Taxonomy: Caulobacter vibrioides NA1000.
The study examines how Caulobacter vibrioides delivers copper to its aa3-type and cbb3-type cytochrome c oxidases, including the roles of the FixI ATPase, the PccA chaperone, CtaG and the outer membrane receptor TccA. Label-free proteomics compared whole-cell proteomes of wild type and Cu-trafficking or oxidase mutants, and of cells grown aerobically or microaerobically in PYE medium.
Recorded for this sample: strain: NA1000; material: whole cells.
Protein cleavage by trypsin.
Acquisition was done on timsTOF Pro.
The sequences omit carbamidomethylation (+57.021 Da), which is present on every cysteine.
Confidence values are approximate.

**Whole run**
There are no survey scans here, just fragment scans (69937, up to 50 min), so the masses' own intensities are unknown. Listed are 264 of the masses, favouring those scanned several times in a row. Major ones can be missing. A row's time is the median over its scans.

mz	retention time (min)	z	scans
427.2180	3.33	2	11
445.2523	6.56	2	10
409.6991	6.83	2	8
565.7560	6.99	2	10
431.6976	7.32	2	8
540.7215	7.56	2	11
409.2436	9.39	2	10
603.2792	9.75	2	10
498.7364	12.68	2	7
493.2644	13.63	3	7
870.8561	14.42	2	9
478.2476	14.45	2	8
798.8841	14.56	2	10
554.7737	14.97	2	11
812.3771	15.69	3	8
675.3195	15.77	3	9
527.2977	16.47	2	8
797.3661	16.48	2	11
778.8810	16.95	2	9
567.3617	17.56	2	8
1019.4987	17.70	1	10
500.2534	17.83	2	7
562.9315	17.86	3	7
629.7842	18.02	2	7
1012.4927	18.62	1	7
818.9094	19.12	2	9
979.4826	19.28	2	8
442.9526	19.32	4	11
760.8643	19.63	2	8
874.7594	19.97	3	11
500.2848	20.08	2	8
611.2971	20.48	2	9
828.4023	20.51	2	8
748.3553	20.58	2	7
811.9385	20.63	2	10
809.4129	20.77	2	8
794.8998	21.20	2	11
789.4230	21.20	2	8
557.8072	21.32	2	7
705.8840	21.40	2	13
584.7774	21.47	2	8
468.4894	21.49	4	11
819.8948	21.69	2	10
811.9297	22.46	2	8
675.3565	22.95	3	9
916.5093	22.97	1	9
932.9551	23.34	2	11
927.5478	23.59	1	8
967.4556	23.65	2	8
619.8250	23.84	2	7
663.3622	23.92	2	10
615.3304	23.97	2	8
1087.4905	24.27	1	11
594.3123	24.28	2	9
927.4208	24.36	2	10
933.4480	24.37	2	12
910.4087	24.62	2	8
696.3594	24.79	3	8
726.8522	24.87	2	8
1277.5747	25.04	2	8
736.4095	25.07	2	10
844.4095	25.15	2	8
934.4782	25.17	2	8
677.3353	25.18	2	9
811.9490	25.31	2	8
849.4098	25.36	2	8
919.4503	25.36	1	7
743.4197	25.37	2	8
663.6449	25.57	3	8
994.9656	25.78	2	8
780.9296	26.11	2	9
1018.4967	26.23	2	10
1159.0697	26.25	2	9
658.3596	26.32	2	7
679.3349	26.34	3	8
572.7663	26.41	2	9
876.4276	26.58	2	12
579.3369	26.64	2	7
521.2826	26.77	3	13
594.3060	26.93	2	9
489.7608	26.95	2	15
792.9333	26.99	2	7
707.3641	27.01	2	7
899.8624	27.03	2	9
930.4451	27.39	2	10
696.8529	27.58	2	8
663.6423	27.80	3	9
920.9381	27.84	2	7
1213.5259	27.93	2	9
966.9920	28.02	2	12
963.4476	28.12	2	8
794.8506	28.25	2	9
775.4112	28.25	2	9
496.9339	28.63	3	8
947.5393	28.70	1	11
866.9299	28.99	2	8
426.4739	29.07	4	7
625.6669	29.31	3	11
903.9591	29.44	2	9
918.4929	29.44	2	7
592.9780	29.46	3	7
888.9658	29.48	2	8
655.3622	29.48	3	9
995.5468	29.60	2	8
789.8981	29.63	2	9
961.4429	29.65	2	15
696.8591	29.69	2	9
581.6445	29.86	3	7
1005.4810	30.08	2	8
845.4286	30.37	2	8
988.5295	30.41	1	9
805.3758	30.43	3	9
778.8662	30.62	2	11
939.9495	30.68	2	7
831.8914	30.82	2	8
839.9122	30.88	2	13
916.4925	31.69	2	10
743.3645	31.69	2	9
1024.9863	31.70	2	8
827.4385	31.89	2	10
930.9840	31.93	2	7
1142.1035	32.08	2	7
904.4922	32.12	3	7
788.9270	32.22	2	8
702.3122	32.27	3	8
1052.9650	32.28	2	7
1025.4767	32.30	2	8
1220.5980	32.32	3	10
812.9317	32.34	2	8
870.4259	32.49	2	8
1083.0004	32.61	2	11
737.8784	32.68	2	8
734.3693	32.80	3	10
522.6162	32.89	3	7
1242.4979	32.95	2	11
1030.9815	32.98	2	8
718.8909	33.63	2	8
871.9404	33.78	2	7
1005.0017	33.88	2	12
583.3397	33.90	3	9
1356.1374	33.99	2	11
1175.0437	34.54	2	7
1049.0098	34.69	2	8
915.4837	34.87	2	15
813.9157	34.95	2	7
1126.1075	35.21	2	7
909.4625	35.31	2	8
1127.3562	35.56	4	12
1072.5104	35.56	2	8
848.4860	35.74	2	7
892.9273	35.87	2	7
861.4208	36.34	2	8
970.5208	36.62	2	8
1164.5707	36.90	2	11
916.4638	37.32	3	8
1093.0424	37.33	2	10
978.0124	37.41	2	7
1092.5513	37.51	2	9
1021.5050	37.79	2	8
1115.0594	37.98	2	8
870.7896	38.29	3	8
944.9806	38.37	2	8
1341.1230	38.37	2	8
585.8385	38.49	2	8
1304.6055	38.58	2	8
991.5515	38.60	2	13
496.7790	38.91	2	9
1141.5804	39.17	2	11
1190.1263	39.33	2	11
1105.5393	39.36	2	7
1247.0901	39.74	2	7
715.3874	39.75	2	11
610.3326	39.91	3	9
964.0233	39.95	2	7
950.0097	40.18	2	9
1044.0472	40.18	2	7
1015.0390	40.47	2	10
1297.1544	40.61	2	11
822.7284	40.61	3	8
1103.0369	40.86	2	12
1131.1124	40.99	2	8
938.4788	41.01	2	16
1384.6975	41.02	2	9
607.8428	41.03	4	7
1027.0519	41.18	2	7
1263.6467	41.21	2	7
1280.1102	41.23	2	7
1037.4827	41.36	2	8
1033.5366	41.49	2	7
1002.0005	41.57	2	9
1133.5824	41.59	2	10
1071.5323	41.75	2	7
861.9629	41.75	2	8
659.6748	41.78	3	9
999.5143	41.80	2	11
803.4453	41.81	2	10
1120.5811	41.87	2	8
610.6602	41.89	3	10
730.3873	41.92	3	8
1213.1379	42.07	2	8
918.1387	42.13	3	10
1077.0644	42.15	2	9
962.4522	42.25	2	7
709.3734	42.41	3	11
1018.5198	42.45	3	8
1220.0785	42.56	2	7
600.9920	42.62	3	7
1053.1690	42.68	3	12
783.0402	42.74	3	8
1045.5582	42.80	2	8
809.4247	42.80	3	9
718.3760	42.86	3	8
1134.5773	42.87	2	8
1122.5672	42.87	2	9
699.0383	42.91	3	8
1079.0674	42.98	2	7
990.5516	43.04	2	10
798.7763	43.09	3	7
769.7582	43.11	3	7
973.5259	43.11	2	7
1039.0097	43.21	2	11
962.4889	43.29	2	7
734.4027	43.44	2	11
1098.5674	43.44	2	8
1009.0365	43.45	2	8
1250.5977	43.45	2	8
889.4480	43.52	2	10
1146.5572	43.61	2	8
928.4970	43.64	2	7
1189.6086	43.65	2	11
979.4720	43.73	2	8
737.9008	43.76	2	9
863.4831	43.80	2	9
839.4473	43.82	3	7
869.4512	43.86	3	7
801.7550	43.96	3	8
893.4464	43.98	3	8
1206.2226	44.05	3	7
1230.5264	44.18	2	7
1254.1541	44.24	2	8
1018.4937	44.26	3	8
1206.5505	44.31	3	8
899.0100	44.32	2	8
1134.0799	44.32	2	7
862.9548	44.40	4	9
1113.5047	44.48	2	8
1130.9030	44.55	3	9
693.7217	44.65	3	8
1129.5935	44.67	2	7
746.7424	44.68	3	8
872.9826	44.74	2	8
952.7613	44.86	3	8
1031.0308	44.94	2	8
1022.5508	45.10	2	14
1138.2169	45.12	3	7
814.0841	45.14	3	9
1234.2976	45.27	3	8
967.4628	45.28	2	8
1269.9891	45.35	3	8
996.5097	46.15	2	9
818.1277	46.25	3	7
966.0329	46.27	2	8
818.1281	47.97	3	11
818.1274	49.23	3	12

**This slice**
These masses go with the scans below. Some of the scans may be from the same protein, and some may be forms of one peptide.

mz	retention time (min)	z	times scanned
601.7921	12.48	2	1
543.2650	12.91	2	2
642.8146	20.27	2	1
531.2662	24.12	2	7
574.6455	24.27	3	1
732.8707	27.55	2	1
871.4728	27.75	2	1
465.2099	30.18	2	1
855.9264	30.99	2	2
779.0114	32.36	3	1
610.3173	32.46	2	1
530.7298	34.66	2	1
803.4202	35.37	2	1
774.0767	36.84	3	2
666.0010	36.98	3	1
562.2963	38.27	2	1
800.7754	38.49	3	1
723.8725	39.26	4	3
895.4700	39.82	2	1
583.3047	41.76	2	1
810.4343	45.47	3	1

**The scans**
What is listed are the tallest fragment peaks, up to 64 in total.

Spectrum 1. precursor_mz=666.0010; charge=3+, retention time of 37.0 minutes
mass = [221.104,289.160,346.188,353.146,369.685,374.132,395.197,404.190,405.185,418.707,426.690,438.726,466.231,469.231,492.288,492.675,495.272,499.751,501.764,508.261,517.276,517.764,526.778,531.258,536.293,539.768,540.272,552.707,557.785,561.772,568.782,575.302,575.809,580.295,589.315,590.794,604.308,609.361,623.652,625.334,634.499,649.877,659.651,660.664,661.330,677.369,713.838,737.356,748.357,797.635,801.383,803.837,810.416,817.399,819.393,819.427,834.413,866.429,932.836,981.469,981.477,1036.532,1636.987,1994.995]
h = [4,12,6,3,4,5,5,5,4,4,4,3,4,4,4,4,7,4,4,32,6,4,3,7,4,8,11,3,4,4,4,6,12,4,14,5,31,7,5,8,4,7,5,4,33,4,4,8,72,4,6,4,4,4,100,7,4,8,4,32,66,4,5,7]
Candidates, best first: no peptide assigned

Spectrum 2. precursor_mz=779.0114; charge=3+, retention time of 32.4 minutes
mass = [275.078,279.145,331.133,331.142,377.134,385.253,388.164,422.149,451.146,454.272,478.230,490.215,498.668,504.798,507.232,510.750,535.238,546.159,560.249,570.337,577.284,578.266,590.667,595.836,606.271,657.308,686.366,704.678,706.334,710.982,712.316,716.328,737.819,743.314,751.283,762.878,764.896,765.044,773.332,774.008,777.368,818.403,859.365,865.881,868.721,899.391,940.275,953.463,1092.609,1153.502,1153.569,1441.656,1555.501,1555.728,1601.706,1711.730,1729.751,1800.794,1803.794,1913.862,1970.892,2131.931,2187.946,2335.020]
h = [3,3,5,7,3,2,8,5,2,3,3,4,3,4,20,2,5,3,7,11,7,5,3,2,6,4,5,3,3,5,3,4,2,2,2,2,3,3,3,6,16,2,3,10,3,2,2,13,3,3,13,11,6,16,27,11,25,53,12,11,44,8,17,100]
Candidates, best first:
1. FGCGLAQCGACTVHMDGQPIR | secure
Annotated peaks: {"275.078": "internal-GCG", "331.142": "internal-CGL", "385.253": "y(3)", "388.164": "internal-GCGL", "422.149": "b(4)", "535.238": "b(5)", "570.337": "y(5)", "577.284": "y(10)^2", "606.271": "b(6)", "657.308": "y(11)^2", "710.982": "y(19)^3", "716.328": "b(7)-H2O", "773.332": "precursor-NH3^3", "953.463": "y(8)", "1153.569": "y(10)", "1441.656": "y(13)", "1601.706": "y(14)", "1711.730": "y(15)-H2O", "1729.751": "y(15)", "1800.794": "y(16)", "1913.862": "y(17)", "1970.892": "y(18)", "2187.946": "y(20)", "2335.020": "precursor"}

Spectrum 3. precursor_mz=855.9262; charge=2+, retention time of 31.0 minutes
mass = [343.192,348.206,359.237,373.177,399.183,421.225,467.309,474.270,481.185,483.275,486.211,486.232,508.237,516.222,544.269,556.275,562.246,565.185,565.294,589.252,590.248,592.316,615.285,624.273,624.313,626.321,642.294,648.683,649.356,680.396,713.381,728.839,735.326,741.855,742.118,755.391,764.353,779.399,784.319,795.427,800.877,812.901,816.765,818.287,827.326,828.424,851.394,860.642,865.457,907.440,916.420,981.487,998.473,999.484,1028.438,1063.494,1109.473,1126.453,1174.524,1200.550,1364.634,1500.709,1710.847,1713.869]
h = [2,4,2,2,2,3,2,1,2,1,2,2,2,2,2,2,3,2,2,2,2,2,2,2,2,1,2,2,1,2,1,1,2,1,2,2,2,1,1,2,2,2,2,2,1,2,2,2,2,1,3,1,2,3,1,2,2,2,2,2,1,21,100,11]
Candidates, best first:
1. LPHYNAVDTPEDLAR | probable
Annotated peaks: {"348.206": "b(3)", "359.237": "y(3)", "474.270": "y(4)", "741.855": "y(13)-H2O^2", "795.427": "b(7)", "916.420": "y(8)", "998.473": "y(9)-NH3", "1500.709": "y(13)", "1710.847": "precursor"}

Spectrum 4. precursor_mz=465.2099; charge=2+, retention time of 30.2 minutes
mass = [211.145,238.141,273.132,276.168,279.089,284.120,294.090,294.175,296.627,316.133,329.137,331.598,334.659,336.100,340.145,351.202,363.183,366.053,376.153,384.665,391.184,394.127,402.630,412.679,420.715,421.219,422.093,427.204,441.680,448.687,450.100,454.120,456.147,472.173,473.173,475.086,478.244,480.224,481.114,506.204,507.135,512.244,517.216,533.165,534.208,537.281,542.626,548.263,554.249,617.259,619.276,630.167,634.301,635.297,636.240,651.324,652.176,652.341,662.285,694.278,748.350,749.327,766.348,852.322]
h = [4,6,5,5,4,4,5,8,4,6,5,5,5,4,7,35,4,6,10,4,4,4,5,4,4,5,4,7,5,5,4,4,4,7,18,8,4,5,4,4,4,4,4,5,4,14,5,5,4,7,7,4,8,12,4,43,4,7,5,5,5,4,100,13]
Candidates, best first:
1. YDNWGFK | secure
Annotated peaks: {"276.168": "y(2)-H2O", "351.202": "y(3)", "537.281": "y(4)", "634.301": "y(5)-NH3", "636.240": "b(5)", "651.324": "y(5)", "749.327": "y(6)-NH3", "766.348": "y(6)"}

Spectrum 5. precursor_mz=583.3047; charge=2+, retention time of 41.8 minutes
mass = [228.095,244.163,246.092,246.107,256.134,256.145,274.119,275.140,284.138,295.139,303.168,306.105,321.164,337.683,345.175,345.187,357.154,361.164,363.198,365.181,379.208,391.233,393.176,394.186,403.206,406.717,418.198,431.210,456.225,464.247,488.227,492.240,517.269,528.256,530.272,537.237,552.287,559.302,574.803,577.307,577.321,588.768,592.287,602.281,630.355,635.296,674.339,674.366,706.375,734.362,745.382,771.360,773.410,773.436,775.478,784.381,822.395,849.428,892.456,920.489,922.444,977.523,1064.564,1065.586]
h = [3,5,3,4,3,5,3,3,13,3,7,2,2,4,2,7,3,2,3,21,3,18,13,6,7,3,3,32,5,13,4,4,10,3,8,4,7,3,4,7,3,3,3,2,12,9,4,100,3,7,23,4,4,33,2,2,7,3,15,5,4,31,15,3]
Candidates, best first:
1. TSGFVPWFPK | secure
Annotated peaks: {"228.095": "b(3)-H2O", "244.163": "y(2)", "246.107": "b(3)", "256.145": "internal-PW-CO", "284.138": "internal-PW", "337.683": "y(5)^2", "365.181": "a(4)", "391.233": "y(3)", "393.176": "b(4)", "431.210": "internal-PWF", "464.247": "a(5)", "492.240": "b(5)", "528.256": "internal-PWFP", "530.272": "internal-FVPW", "559.302": "y(4)-H2O", "574.803": "precursor-NH3^2", "577.307": "y(4)", "674.366": "y(5)", "773.436": "y(6)", "920.489": "y(7)", "922.444": "b(8)", "977.523": "y(8)", "1064.564": "y(9)"}

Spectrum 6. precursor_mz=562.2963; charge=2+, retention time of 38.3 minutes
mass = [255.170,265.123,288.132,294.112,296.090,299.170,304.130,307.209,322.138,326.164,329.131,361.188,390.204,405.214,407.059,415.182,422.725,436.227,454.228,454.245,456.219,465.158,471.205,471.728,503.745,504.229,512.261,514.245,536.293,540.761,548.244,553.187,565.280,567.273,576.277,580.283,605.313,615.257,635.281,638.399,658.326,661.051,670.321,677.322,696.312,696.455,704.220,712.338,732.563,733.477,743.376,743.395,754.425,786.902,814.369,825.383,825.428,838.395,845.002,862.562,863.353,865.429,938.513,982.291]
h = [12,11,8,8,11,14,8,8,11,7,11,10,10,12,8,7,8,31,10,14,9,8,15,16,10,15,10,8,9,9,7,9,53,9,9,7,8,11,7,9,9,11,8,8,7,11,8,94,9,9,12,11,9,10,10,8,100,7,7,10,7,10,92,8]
Candidates, best first:
1. GQILFEFNR | secure
Annotated peaks: {"299.170": "b(3)", "390.204": "internal-LFE", "436.227": "y(3)", "548.244": "y(4)-NH3", "565.280": "y(4)", "712.338": "y(5)", "825.428": "y(6)", "938.513": "y(7)"}

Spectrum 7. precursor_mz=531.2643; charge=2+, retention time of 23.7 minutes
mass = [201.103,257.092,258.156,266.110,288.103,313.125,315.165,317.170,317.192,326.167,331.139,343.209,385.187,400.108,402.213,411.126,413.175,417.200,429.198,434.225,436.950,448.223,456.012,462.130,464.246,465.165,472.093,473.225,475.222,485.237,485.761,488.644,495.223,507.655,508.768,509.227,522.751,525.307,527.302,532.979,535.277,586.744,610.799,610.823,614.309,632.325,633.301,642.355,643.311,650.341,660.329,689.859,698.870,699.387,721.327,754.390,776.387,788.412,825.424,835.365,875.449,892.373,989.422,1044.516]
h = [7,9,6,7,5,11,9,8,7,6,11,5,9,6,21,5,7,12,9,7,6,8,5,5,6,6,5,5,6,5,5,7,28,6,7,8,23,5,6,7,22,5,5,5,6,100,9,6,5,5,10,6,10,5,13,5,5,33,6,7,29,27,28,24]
Candidates, best first:
1. WSGVPTTEGK | secure
Annotated peaks: {"313.125": "b(3)-H2O", "315.165": "y(3)-H2O", "331.139": "b(3)", "417.200": "y(4)-NH3", "429.198": "internal-PTTE", "434.225": "y(4)", "522.751": "precursor-NH3^2", "535.277": "y(5)", "614.309": "y(6)-H2O", "632.325": "y(6)", "788.412": "y(8)", "875.449": "y(9)"}

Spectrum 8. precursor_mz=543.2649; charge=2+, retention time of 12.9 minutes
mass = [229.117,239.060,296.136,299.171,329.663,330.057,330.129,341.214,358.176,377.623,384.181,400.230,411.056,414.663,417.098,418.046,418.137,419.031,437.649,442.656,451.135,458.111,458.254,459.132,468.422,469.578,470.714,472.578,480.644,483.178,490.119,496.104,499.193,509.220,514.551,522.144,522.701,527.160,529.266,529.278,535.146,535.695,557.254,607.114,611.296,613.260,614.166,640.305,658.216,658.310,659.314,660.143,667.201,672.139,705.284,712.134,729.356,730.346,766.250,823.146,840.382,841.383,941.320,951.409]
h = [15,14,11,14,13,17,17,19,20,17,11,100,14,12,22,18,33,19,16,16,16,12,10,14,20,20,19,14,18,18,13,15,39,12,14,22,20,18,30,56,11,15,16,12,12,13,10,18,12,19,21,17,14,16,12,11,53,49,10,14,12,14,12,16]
Candidates, best first:
1. VEQAEEPQR | secure
Annotated peaks: {"229.117": "b(2)", "329.663": "y(5)^2", "330.129": "internal-AEE", "400.230": "y(3)", "529.278": "y(4)", "557.254": "b(5)", "640.305": "y(5)-H2O", "658.310": "y(5)", "729.356": "y(6)", "840.382": "y(7)-NH3"}

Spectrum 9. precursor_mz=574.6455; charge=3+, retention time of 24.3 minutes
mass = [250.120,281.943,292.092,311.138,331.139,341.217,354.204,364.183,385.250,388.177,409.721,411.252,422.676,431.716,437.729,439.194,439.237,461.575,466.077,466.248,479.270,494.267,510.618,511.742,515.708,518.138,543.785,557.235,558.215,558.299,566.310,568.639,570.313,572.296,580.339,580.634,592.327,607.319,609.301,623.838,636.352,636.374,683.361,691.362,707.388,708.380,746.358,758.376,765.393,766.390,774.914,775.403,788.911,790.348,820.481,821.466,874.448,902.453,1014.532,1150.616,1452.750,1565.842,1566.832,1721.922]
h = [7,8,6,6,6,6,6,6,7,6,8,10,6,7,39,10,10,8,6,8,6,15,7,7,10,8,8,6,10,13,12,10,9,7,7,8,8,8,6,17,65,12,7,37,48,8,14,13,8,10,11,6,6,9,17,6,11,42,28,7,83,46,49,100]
Candidates, best first:
1. GVIAHETGHLAGGHPIR | secure
Annotated peaks: {"341.217": "b(4)", "354.204": "y(7)^2", "385.250": "y(3)", "439.194": "internal-AHET", "479.270": "y(9)^2", "543.785": "b(11)^2", "558.299": "y(11)^2", "568.639": "precursor-H2O^3", "572.296": "b(12)^2", "607.319": "b(6)", "636.352": "y(6)", "691.362": "y(13)^2", "707.388": "y(7)", "708.380": "b(7)", "765.393": "b(8)", "774.914": "y(15)-NH3^2", "820.481": "y(8)", "874.448": "a(9)", "902.453": "b(9)", "1452.750": "y(14)", "1565.842": "y(15)", "1566.832": "y(15) M+1", "1721.922": "precursor"}

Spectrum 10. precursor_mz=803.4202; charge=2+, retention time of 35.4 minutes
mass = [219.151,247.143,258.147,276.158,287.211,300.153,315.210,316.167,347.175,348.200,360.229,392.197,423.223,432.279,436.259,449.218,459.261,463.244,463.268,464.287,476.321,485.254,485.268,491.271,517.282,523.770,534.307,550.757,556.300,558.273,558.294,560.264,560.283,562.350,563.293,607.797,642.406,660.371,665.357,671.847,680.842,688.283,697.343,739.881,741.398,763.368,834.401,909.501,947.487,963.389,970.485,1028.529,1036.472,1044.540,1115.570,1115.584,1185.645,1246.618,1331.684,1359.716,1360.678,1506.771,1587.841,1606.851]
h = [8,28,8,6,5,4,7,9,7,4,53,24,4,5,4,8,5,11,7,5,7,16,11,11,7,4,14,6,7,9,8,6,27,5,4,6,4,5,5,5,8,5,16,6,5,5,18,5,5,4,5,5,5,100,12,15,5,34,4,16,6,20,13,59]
Candidates, best first:
1. VFLMAPIHHHFEK | secure
Annotated peaks: {"219.151": "a(2)", "247.143": "b(2)", "258.147": "y(2)-H2O", "276.158": "y(2)", "316.167": "internal-LMA", "360.229": "b(3)", "423.223": "y(3)", "491.271": "b(4)", "558.294": "y(9)^2", "560.283": "y(4)", "671.847": "y(11)-NH3^2", "697.343": "y(5)", "834.401": "y(6)", "909.501": "b(8)", "947.487": "y(7)", "1044.540": "y(8)", "1115.570": "y(9)", "1246.618": "y(10)", "1359.716": "y(11)", "1506.771": "y(12)"}

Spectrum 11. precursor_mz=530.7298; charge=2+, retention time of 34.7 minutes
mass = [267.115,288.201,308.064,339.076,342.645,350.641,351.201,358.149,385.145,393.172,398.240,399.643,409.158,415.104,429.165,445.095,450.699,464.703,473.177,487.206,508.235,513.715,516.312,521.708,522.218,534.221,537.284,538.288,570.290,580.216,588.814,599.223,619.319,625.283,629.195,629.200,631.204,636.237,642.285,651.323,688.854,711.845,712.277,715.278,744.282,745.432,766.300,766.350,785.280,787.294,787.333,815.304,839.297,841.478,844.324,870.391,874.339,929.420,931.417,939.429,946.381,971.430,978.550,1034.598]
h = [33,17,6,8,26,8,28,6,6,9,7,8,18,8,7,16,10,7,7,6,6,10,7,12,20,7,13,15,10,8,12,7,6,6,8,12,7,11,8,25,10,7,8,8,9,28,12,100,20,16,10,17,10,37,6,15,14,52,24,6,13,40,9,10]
Against scan 4, the neutral mass is about 131.04 Da heavier. Recurring here: scan 4's y(3), y(4), y(5) and y(6).
Candidates, best first:
1. MYDNWGFK | secure
Annotated peaks: {"267.115": "a(2)", "351.201": "y(3)", "358.149": "internal-NWG", "473.177": "internal-DNWG", "522.218": "precursor-NH3^2", "537.284": "y(4)", "651.323": "y(5)", "766.350": "y(6)", "929.420": "y(7)"}

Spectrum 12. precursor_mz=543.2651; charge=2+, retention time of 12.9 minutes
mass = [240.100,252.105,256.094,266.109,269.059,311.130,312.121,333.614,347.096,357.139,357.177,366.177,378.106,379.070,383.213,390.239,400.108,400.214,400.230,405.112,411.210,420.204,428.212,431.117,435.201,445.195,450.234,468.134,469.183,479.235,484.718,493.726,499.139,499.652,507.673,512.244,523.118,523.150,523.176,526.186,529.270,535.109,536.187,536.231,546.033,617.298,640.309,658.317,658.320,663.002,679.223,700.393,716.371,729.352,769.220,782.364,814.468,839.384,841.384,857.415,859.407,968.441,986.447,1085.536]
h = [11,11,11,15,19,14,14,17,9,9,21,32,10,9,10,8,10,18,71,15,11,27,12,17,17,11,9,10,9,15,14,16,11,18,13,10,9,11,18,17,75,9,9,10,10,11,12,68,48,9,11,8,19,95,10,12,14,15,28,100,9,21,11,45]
The same precursor as scan 8 and at about the same time. Shared peaks include that scan's y(3), y(4), y(5) and y(6).
Candidates, best first:
1. VEQAEEPQR | secure
Annotated peaks: {"357.177": "b(3)", "400.230": "y(3)", "420.204": "y(7)-H2O^2", "428.212": "b(4)", "484.718": "y(8)-H2O^2", "493.726": "y(8)^2", "512.244": "y(4)-NH3", "529.270": "y(4)", "640.309": "y(5)-H2O", "658.317": "y(5)", "729.352": "y(6)", "839.384": "y(7)-H2O", "857.415": "y(7)", "968.441": "y(8)-H2O", "986.447": "y(8)"}

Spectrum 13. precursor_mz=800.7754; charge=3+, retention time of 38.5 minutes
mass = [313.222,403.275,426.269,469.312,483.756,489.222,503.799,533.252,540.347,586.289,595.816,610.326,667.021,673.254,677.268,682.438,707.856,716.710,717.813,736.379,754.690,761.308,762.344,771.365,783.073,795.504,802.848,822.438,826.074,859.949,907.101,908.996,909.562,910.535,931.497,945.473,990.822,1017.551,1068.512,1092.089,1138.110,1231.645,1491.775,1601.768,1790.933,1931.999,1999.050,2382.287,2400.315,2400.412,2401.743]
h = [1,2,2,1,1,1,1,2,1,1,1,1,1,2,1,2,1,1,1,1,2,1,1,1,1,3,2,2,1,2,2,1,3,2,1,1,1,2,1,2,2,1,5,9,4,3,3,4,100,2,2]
Candidates, best first:
1. KGAIVAAALNPYQDKETLDALAK | probable
Annotated peaks: {"313.222": "y(3)-H2O", "469.312": "b(5)", "503.799": "b(11)^2", "540.347": "b(6)", "682.438": "b(8)", "795.504": "b(9)", "859.949": "y(15)^2", "909.562": "b(10)", "1092.089": "b(21)^2", "1231.645": "y(11)", "1491.775": "y(13)", "1931.999": "y(18)", "1999.050": "b(19)", "2400.315": "precursor"}

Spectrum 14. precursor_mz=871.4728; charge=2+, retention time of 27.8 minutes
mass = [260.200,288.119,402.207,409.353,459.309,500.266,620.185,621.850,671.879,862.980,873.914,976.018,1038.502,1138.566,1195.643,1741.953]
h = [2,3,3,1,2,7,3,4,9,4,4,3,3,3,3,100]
Candidates, best first:
1. ATDIVLASRPSNQELK | uncertain
Annotated peaks: {"260.200": "y(2)", "288.119": "b(3)", "500.266": "b(5)", "621.850": "y(11)^2", "1741.953": "precursor"}

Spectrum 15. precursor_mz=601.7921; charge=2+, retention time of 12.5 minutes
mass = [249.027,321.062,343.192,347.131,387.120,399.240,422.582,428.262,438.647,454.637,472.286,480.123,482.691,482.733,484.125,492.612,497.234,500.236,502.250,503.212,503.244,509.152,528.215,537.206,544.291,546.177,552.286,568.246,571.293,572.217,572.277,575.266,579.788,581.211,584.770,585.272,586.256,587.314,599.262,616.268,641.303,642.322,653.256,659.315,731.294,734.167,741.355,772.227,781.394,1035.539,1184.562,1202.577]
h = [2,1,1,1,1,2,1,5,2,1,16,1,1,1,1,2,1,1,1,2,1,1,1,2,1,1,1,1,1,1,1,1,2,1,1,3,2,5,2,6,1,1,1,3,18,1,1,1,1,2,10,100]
Candidates, best first:
1. QRTDDDPTVR | uncertain
Annotated peaks: {"472.286": "y(4)", "587.314": "y(5)", "616.268": "b(5)", "731.294": "b(6)", "1202.577": "precursor"}

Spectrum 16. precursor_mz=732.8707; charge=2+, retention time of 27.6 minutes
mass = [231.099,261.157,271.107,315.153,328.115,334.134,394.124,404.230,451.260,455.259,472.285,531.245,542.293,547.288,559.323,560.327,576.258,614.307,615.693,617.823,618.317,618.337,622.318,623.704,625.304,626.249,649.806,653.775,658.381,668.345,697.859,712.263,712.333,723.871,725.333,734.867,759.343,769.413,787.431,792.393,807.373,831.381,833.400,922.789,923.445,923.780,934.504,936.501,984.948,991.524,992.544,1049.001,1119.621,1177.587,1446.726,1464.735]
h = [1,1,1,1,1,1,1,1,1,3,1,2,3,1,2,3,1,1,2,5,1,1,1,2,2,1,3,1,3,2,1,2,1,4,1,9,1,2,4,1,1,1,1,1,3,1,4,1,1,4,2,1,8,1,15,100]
Candidates, best first:
1. ETDKGFEVSPSIR | secure
Annotated peaks: {"231.099": "b(2)", "328.115": "b(3)-H2O", "455.259": "y(4)-NH3", "472.285": "y(4)", "531.245": "b(5)", "542.293": "y(5)-NH3", "559.323": "y(5)", "617.823": "y(11)^2", "658.381": "y(6)", "668.345": "y(12)^2", "723.871": "precursor-H2O^2", "769.413": "y(7)-H2O", "787.431": "y(7)", "934.504": "y(8)", "991.524": "y(9)", "1119.621": "y(10)", "1464.735": "precursor"}

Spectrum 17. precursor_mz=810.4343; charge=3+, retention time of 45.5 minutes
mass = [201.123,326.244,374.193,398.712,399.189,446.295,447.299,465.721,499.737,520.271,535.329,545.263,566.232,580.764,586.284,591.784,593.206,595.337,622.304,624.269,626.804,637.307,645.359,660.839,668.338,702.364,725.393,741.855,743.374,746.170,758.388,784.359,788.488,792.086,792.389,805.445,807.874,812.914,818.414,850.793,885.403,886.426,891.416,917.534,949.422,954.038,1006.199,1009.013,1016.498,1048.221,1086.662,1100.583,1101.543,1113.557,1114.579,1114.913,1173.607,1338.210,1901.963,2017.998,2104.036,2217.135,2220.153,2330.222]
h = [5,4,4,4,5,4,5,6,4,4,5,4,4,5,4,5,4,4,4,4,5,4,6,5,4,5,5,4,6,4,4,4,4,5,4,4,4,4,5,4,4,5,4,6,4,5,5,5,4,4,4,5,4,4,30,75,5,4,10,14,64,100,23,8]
Candidates, best first:
1. VILSDTEEHIDFLETQLSLVK | secure
Annotated peaks: {"326.244": "b(3)", "446.295": "y(4)", "626.804": "b(11)^2", "758.388": "b(7)", "788.488": "y(7)", "917.534": "y(8)", "1009.013": "y(17)^2", "1901.963": "y(16)", "2104.036": "y(18)", "2217.135": "y(19)", "2330.222": "y(20)"}

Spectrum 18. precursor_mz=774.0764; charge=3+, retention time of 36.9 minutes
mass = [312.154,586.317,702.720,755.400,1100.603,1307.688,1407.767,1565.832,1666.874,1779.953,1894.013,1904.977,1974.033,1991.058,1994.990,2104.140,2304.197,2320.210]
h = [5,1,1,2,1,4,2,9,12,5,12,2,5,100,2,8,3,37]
Candidates, best first:
1. DTLPNLTGTVHAWRPQGSLTR | probable
Annotated peaks: {"312.154": "b(3)-H2O", "586.317": "y(10)^2", "755.400": "b(7)", "1100.603": "y(9)", "1407.767": "y(12)", "1565.832": "y(14)", "1666.874": "y(15)", "1779.953": "y(16)", "1894.013": "y(17)", "1974.033": "y(18)-NH3", "1991.058": "y(18)", "2104.140": "y(19)", "2320.210": "precursor"}

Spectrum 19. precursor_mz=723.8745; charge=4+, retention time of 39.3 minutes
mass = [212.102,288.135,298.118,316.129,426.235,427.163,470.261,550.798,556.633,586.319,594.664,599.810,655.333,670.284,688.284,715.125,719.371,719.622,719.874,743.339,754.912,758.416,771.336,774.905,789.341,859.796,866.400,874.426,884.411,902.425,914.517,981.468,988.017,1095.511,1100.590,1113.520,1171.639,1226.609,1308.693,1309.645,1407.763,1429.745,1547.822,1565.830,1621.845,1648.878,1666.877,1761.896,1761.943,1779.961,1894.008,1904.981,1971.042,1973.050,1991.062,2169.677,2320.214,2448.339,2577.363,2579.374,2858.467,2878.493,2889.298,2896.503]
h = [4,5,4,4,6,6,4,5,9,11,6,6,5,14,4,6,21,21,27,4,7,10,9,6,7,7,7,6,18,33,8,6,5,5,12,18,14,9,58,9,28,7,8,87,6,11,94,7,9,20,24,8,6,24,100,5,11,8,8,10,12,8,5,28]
Against scan 18, this peptide measures about 572.26 Da heavier. The peaks in common include that scan's y(9), y(10)^2, y(12), y(14), y(15), y(16), y(17) and y(18).
Candidates, best first:
1. EWEKDTLPNLTGTVHAWRPQGSLTR | secure
Annotated peaks: {"212.102": "internal-PN", "288.135": "a(2)", "298.118": "b(2)-H2O", "316.129": "b(2)", "426.235": "internal-TLPN", "427.163": "b(3)-H2O", "550.798": "y(9)^2", "586.319": "y(10)^2", "655.333": "b(11)-H2O^2", "670.284": "b(5)-H2O", "719.371": "precursor-H2O^4", "719.622": "precursor-NH3^4", "719.874": "precursor-NH3^4 M+1", "754.912": "y(13)^2", "758.416": "y(7)", "771.336": "b(6)-H2O", "774.905": "y(14)-NH3^2", "789.341": "b(6)", "859.796": "y(23)^3", "874.426": "a(7)", "884.411": "b(7)-H2O", "902.425": "b(7)", "914.517": "y(8)", "981.468": "b(8)-H2O", "1095.511": "b(9)-H2O", "1100.590": "y(9)", "1113.520": "b(9)", "1171.639": "y(10)", "1226.609": "b(10)", "1308.693": "y(11)", "1309.645": "b(11)-H2O", "1407.763": "y(12)", "1547.822": "y(14)-H2O", "1565.830": "y(14)", "1648.878": "y(15)-H2O", "1666.877": "y(15)", "1761.943": "y(16)-H2O", "1779.961": "y(16)", "1894.008": "y(17)", "1973.050": "y(18)-H2O", "1991.062": "y(18)", "2320.214": "y(21)", "2448.339": "y(22)", "2577.363": "y(23)"}

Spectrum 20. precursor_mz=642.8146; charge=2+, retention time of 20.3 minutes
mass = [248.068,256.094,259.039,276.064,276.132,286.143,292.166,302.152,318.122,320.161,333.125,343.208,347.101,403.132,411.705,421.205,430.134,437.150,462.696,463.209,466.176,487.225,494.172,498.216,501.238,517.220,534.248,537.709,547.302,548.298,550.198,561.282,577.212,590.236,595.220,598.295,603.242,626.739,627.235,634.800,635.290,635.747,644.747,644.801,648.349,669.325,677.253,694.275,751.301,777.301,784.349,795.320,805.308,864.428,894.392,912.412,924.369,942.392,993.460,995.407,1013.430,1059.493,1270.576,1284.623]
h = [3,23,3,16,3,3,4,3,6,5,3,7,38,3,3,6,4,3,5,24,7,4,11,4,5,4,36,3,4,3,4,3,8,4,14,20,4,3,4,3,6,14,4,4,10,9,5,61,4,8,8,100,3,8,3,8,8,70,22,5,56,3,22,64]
Candidates, best first:
1. YKETDTGFPAR | probable
Annotated peaks: {"292.166": "b(2)", "343.208": "y(3)", "421.205": "b(3)", "463.209": "b(8)-NH3^2", "547.302": "y(5)", "561.282": "y(10)^2", "648.349": "y(6)", "864.428": "y(8)", "993.460": "y(9)", "1284.623": "precursor"}

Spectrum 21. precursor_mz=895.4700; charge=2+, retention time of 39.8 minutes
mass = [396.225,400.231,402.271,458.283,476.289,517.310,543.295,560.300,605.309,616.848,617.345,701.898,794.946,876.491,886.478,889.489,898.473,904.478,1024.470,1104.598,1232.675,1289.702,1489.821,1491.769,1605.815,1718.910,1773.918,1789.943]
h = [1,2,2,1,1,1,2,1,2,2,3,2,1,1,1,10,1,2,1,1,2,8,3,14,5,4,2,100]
Candidates, best first:
1. ALNPYQDKETLDALAK | probable
Annotated peaks: {"396.225": "b(4)", "402.271": "y(4)", "543.295": "y(10)-H2O^2", "1491.769": "y(13)", "1605.815": "y(14)", "1718.910": "y(15)", "1789.943": "precursor"}

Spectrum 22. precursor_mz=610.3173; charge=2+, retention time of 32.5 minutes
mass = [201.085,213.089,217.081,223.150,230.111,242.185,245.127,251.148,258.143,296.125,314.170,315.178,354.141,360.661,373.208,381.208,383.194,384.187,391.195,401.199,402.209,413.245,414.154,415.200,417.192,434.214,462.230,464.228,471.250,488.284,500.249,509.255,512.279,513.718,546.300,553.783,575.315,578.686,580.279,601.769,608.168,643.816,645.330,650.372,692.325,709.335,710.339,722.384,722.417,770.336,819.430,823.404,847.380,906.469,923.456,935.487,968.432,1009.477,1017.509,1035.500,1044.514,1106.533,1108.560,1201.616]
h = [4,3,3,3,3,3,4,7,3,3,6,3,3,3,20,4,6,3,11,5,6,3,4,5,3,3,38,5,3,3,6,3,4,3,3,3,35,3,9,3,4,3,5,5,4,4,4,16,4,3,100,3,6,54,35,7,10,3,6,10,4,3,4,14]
Candidates, best first:
1. LAESPFIATDR | secure
Annotated peaks: {"201.085": "internal-AE", "217.081": "internal-ES", "245.127": "internal-PF", "314.170": "b(3)", "373.208": "a(4)", "383.194": "b(4)-H2O", "391.195": "y(3)", "401.199": "b(4)", "462.230": "y(4)", "509.255": "y(9)-H2O^2", "553.783": "y(10)^2", "575.315": "y(5)", "645.330": "b(6)", "722.384": "y(6)", "819.430": "y(7)", "906.469": "y(8)", "1017.509": "y(9)-H2O", "1035.500": "y(9)", "1106.533": "y(10)"}

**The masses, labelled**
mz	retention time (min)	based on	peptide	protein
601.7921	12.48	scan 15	QRTDDDPTVR (uncertain)	rnpA, if the peptide is right
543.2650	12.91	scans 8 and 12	VEQAEEPQR	Zinc metalloprotease (A0A0H3C7U4)
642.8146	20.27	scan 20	YKETDTGFPAR	Zinc metalloprotease (A0A0H3C7U4)
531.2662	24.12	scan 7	WSGVPTTEGK	Steroid 5-alpha reductase family enzyme (A0A0H3CCJ1)
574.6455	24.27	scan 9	GVIAHETGHLAGGHPIR	Zinc metalloprotease (A0A0H3C7U4)
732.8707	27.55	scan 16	ETDKGFEVSPSIR	Nucleoside phosphorylase (A0A0H3C8U9)
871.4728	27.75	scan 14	ATDIVLASRPSNQELK (uncertain)	Zinc metalloprotease (A0A0H3C7U4), if the peptide is right
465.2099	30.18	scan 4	YDNWGFK	Bacterioferritin (A0A0H3CC54)
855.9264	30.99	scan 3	LPHYNAVDTPEDLAR	Zinc metalloprotease (A0A0H3C7U4)
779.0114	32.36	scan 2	FGCGLAQCGACTVHMDGQPIR	Aerobic-type carbon monoxide dehydrogenase, small subunit CoxS (A0A0H3C536)
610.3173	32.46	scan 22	LAESPFIATDR	Glutathione S-transferase (A0A0H3CBC9)
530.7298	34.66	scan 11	MYDNWGFK	Bacterioferritin (A0A0H3CC54)
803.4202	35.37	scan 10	VFLMAPIHHHFEK	mraY
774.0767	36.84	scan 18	DTLPNLTGTVHAWRPQGSLTR	NADH dehydrogenase (A0A0H3C8M7)
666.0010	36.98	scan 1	no label	-
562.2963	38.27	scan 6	GQILFEFNR	Zinc metalloprotease (A0A0H3C7U4)
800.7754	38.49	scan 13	KGAIVAAALNPYQDKETLDALAK	NAD(P) transhydrogenase subunit alpha part 1 (A0A0H3CC88)
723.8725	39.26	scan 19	EWEKDTLPNLTGTVHAWRPQGSLTR	NADH dehydrogenase (A0A0H3C8M7)
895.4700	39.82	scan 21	ALNPYQDKETLDALAK	NAD(P) transhydrogenase subunit alpha part 1 (A0A0H3CC88)
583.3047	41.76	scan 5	TSGFVPWFPK	Steroid 5-alpha reductase family enzyme (A0A0H3CCJ1)
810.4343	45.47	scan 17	VILSDTEEHIDFLETQLSLVK	Bacterioferritin (A0A0H3CC54)

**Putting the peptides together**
- Scans 3, 6, 8, 9, 12 and 20: 5 peptides of Zinc metalloprotease (CCNA_01955, A0A0H3C7U4). These scans cover residues 107-123, 240-254, 275-285 and 323-340 of its 473 residues. Scan 14 may belong here too.
- Scans 4, 11 and 17: 3 peptides of Bacterioferritin (CCNA_03371, A0A0H3CC54). These scans cover residues 31-38 and 122-142 of its 159 residues.
- Scans 5 and 7: 2 peptides of Steroid 5-alpha reductase family enzyme (CCNA_03208, A0A0H3CCJ1). These scans cover residues 275-284 and 299-308 of its 310 residues.
- Scans 13 and 21: 2 peptides of NAD(P) transhydrogenase subunit alpha part 1 (CCNA_03414, A0A0H3CC88). These scans cover residues 90-112 of its 380 residues.
- Scans 18 and 19: 2 peptides of NADH dehydrogenase (CCNA_01964, A0A0H3C8M7). These scans cover residues 90-114 of its 131 residues.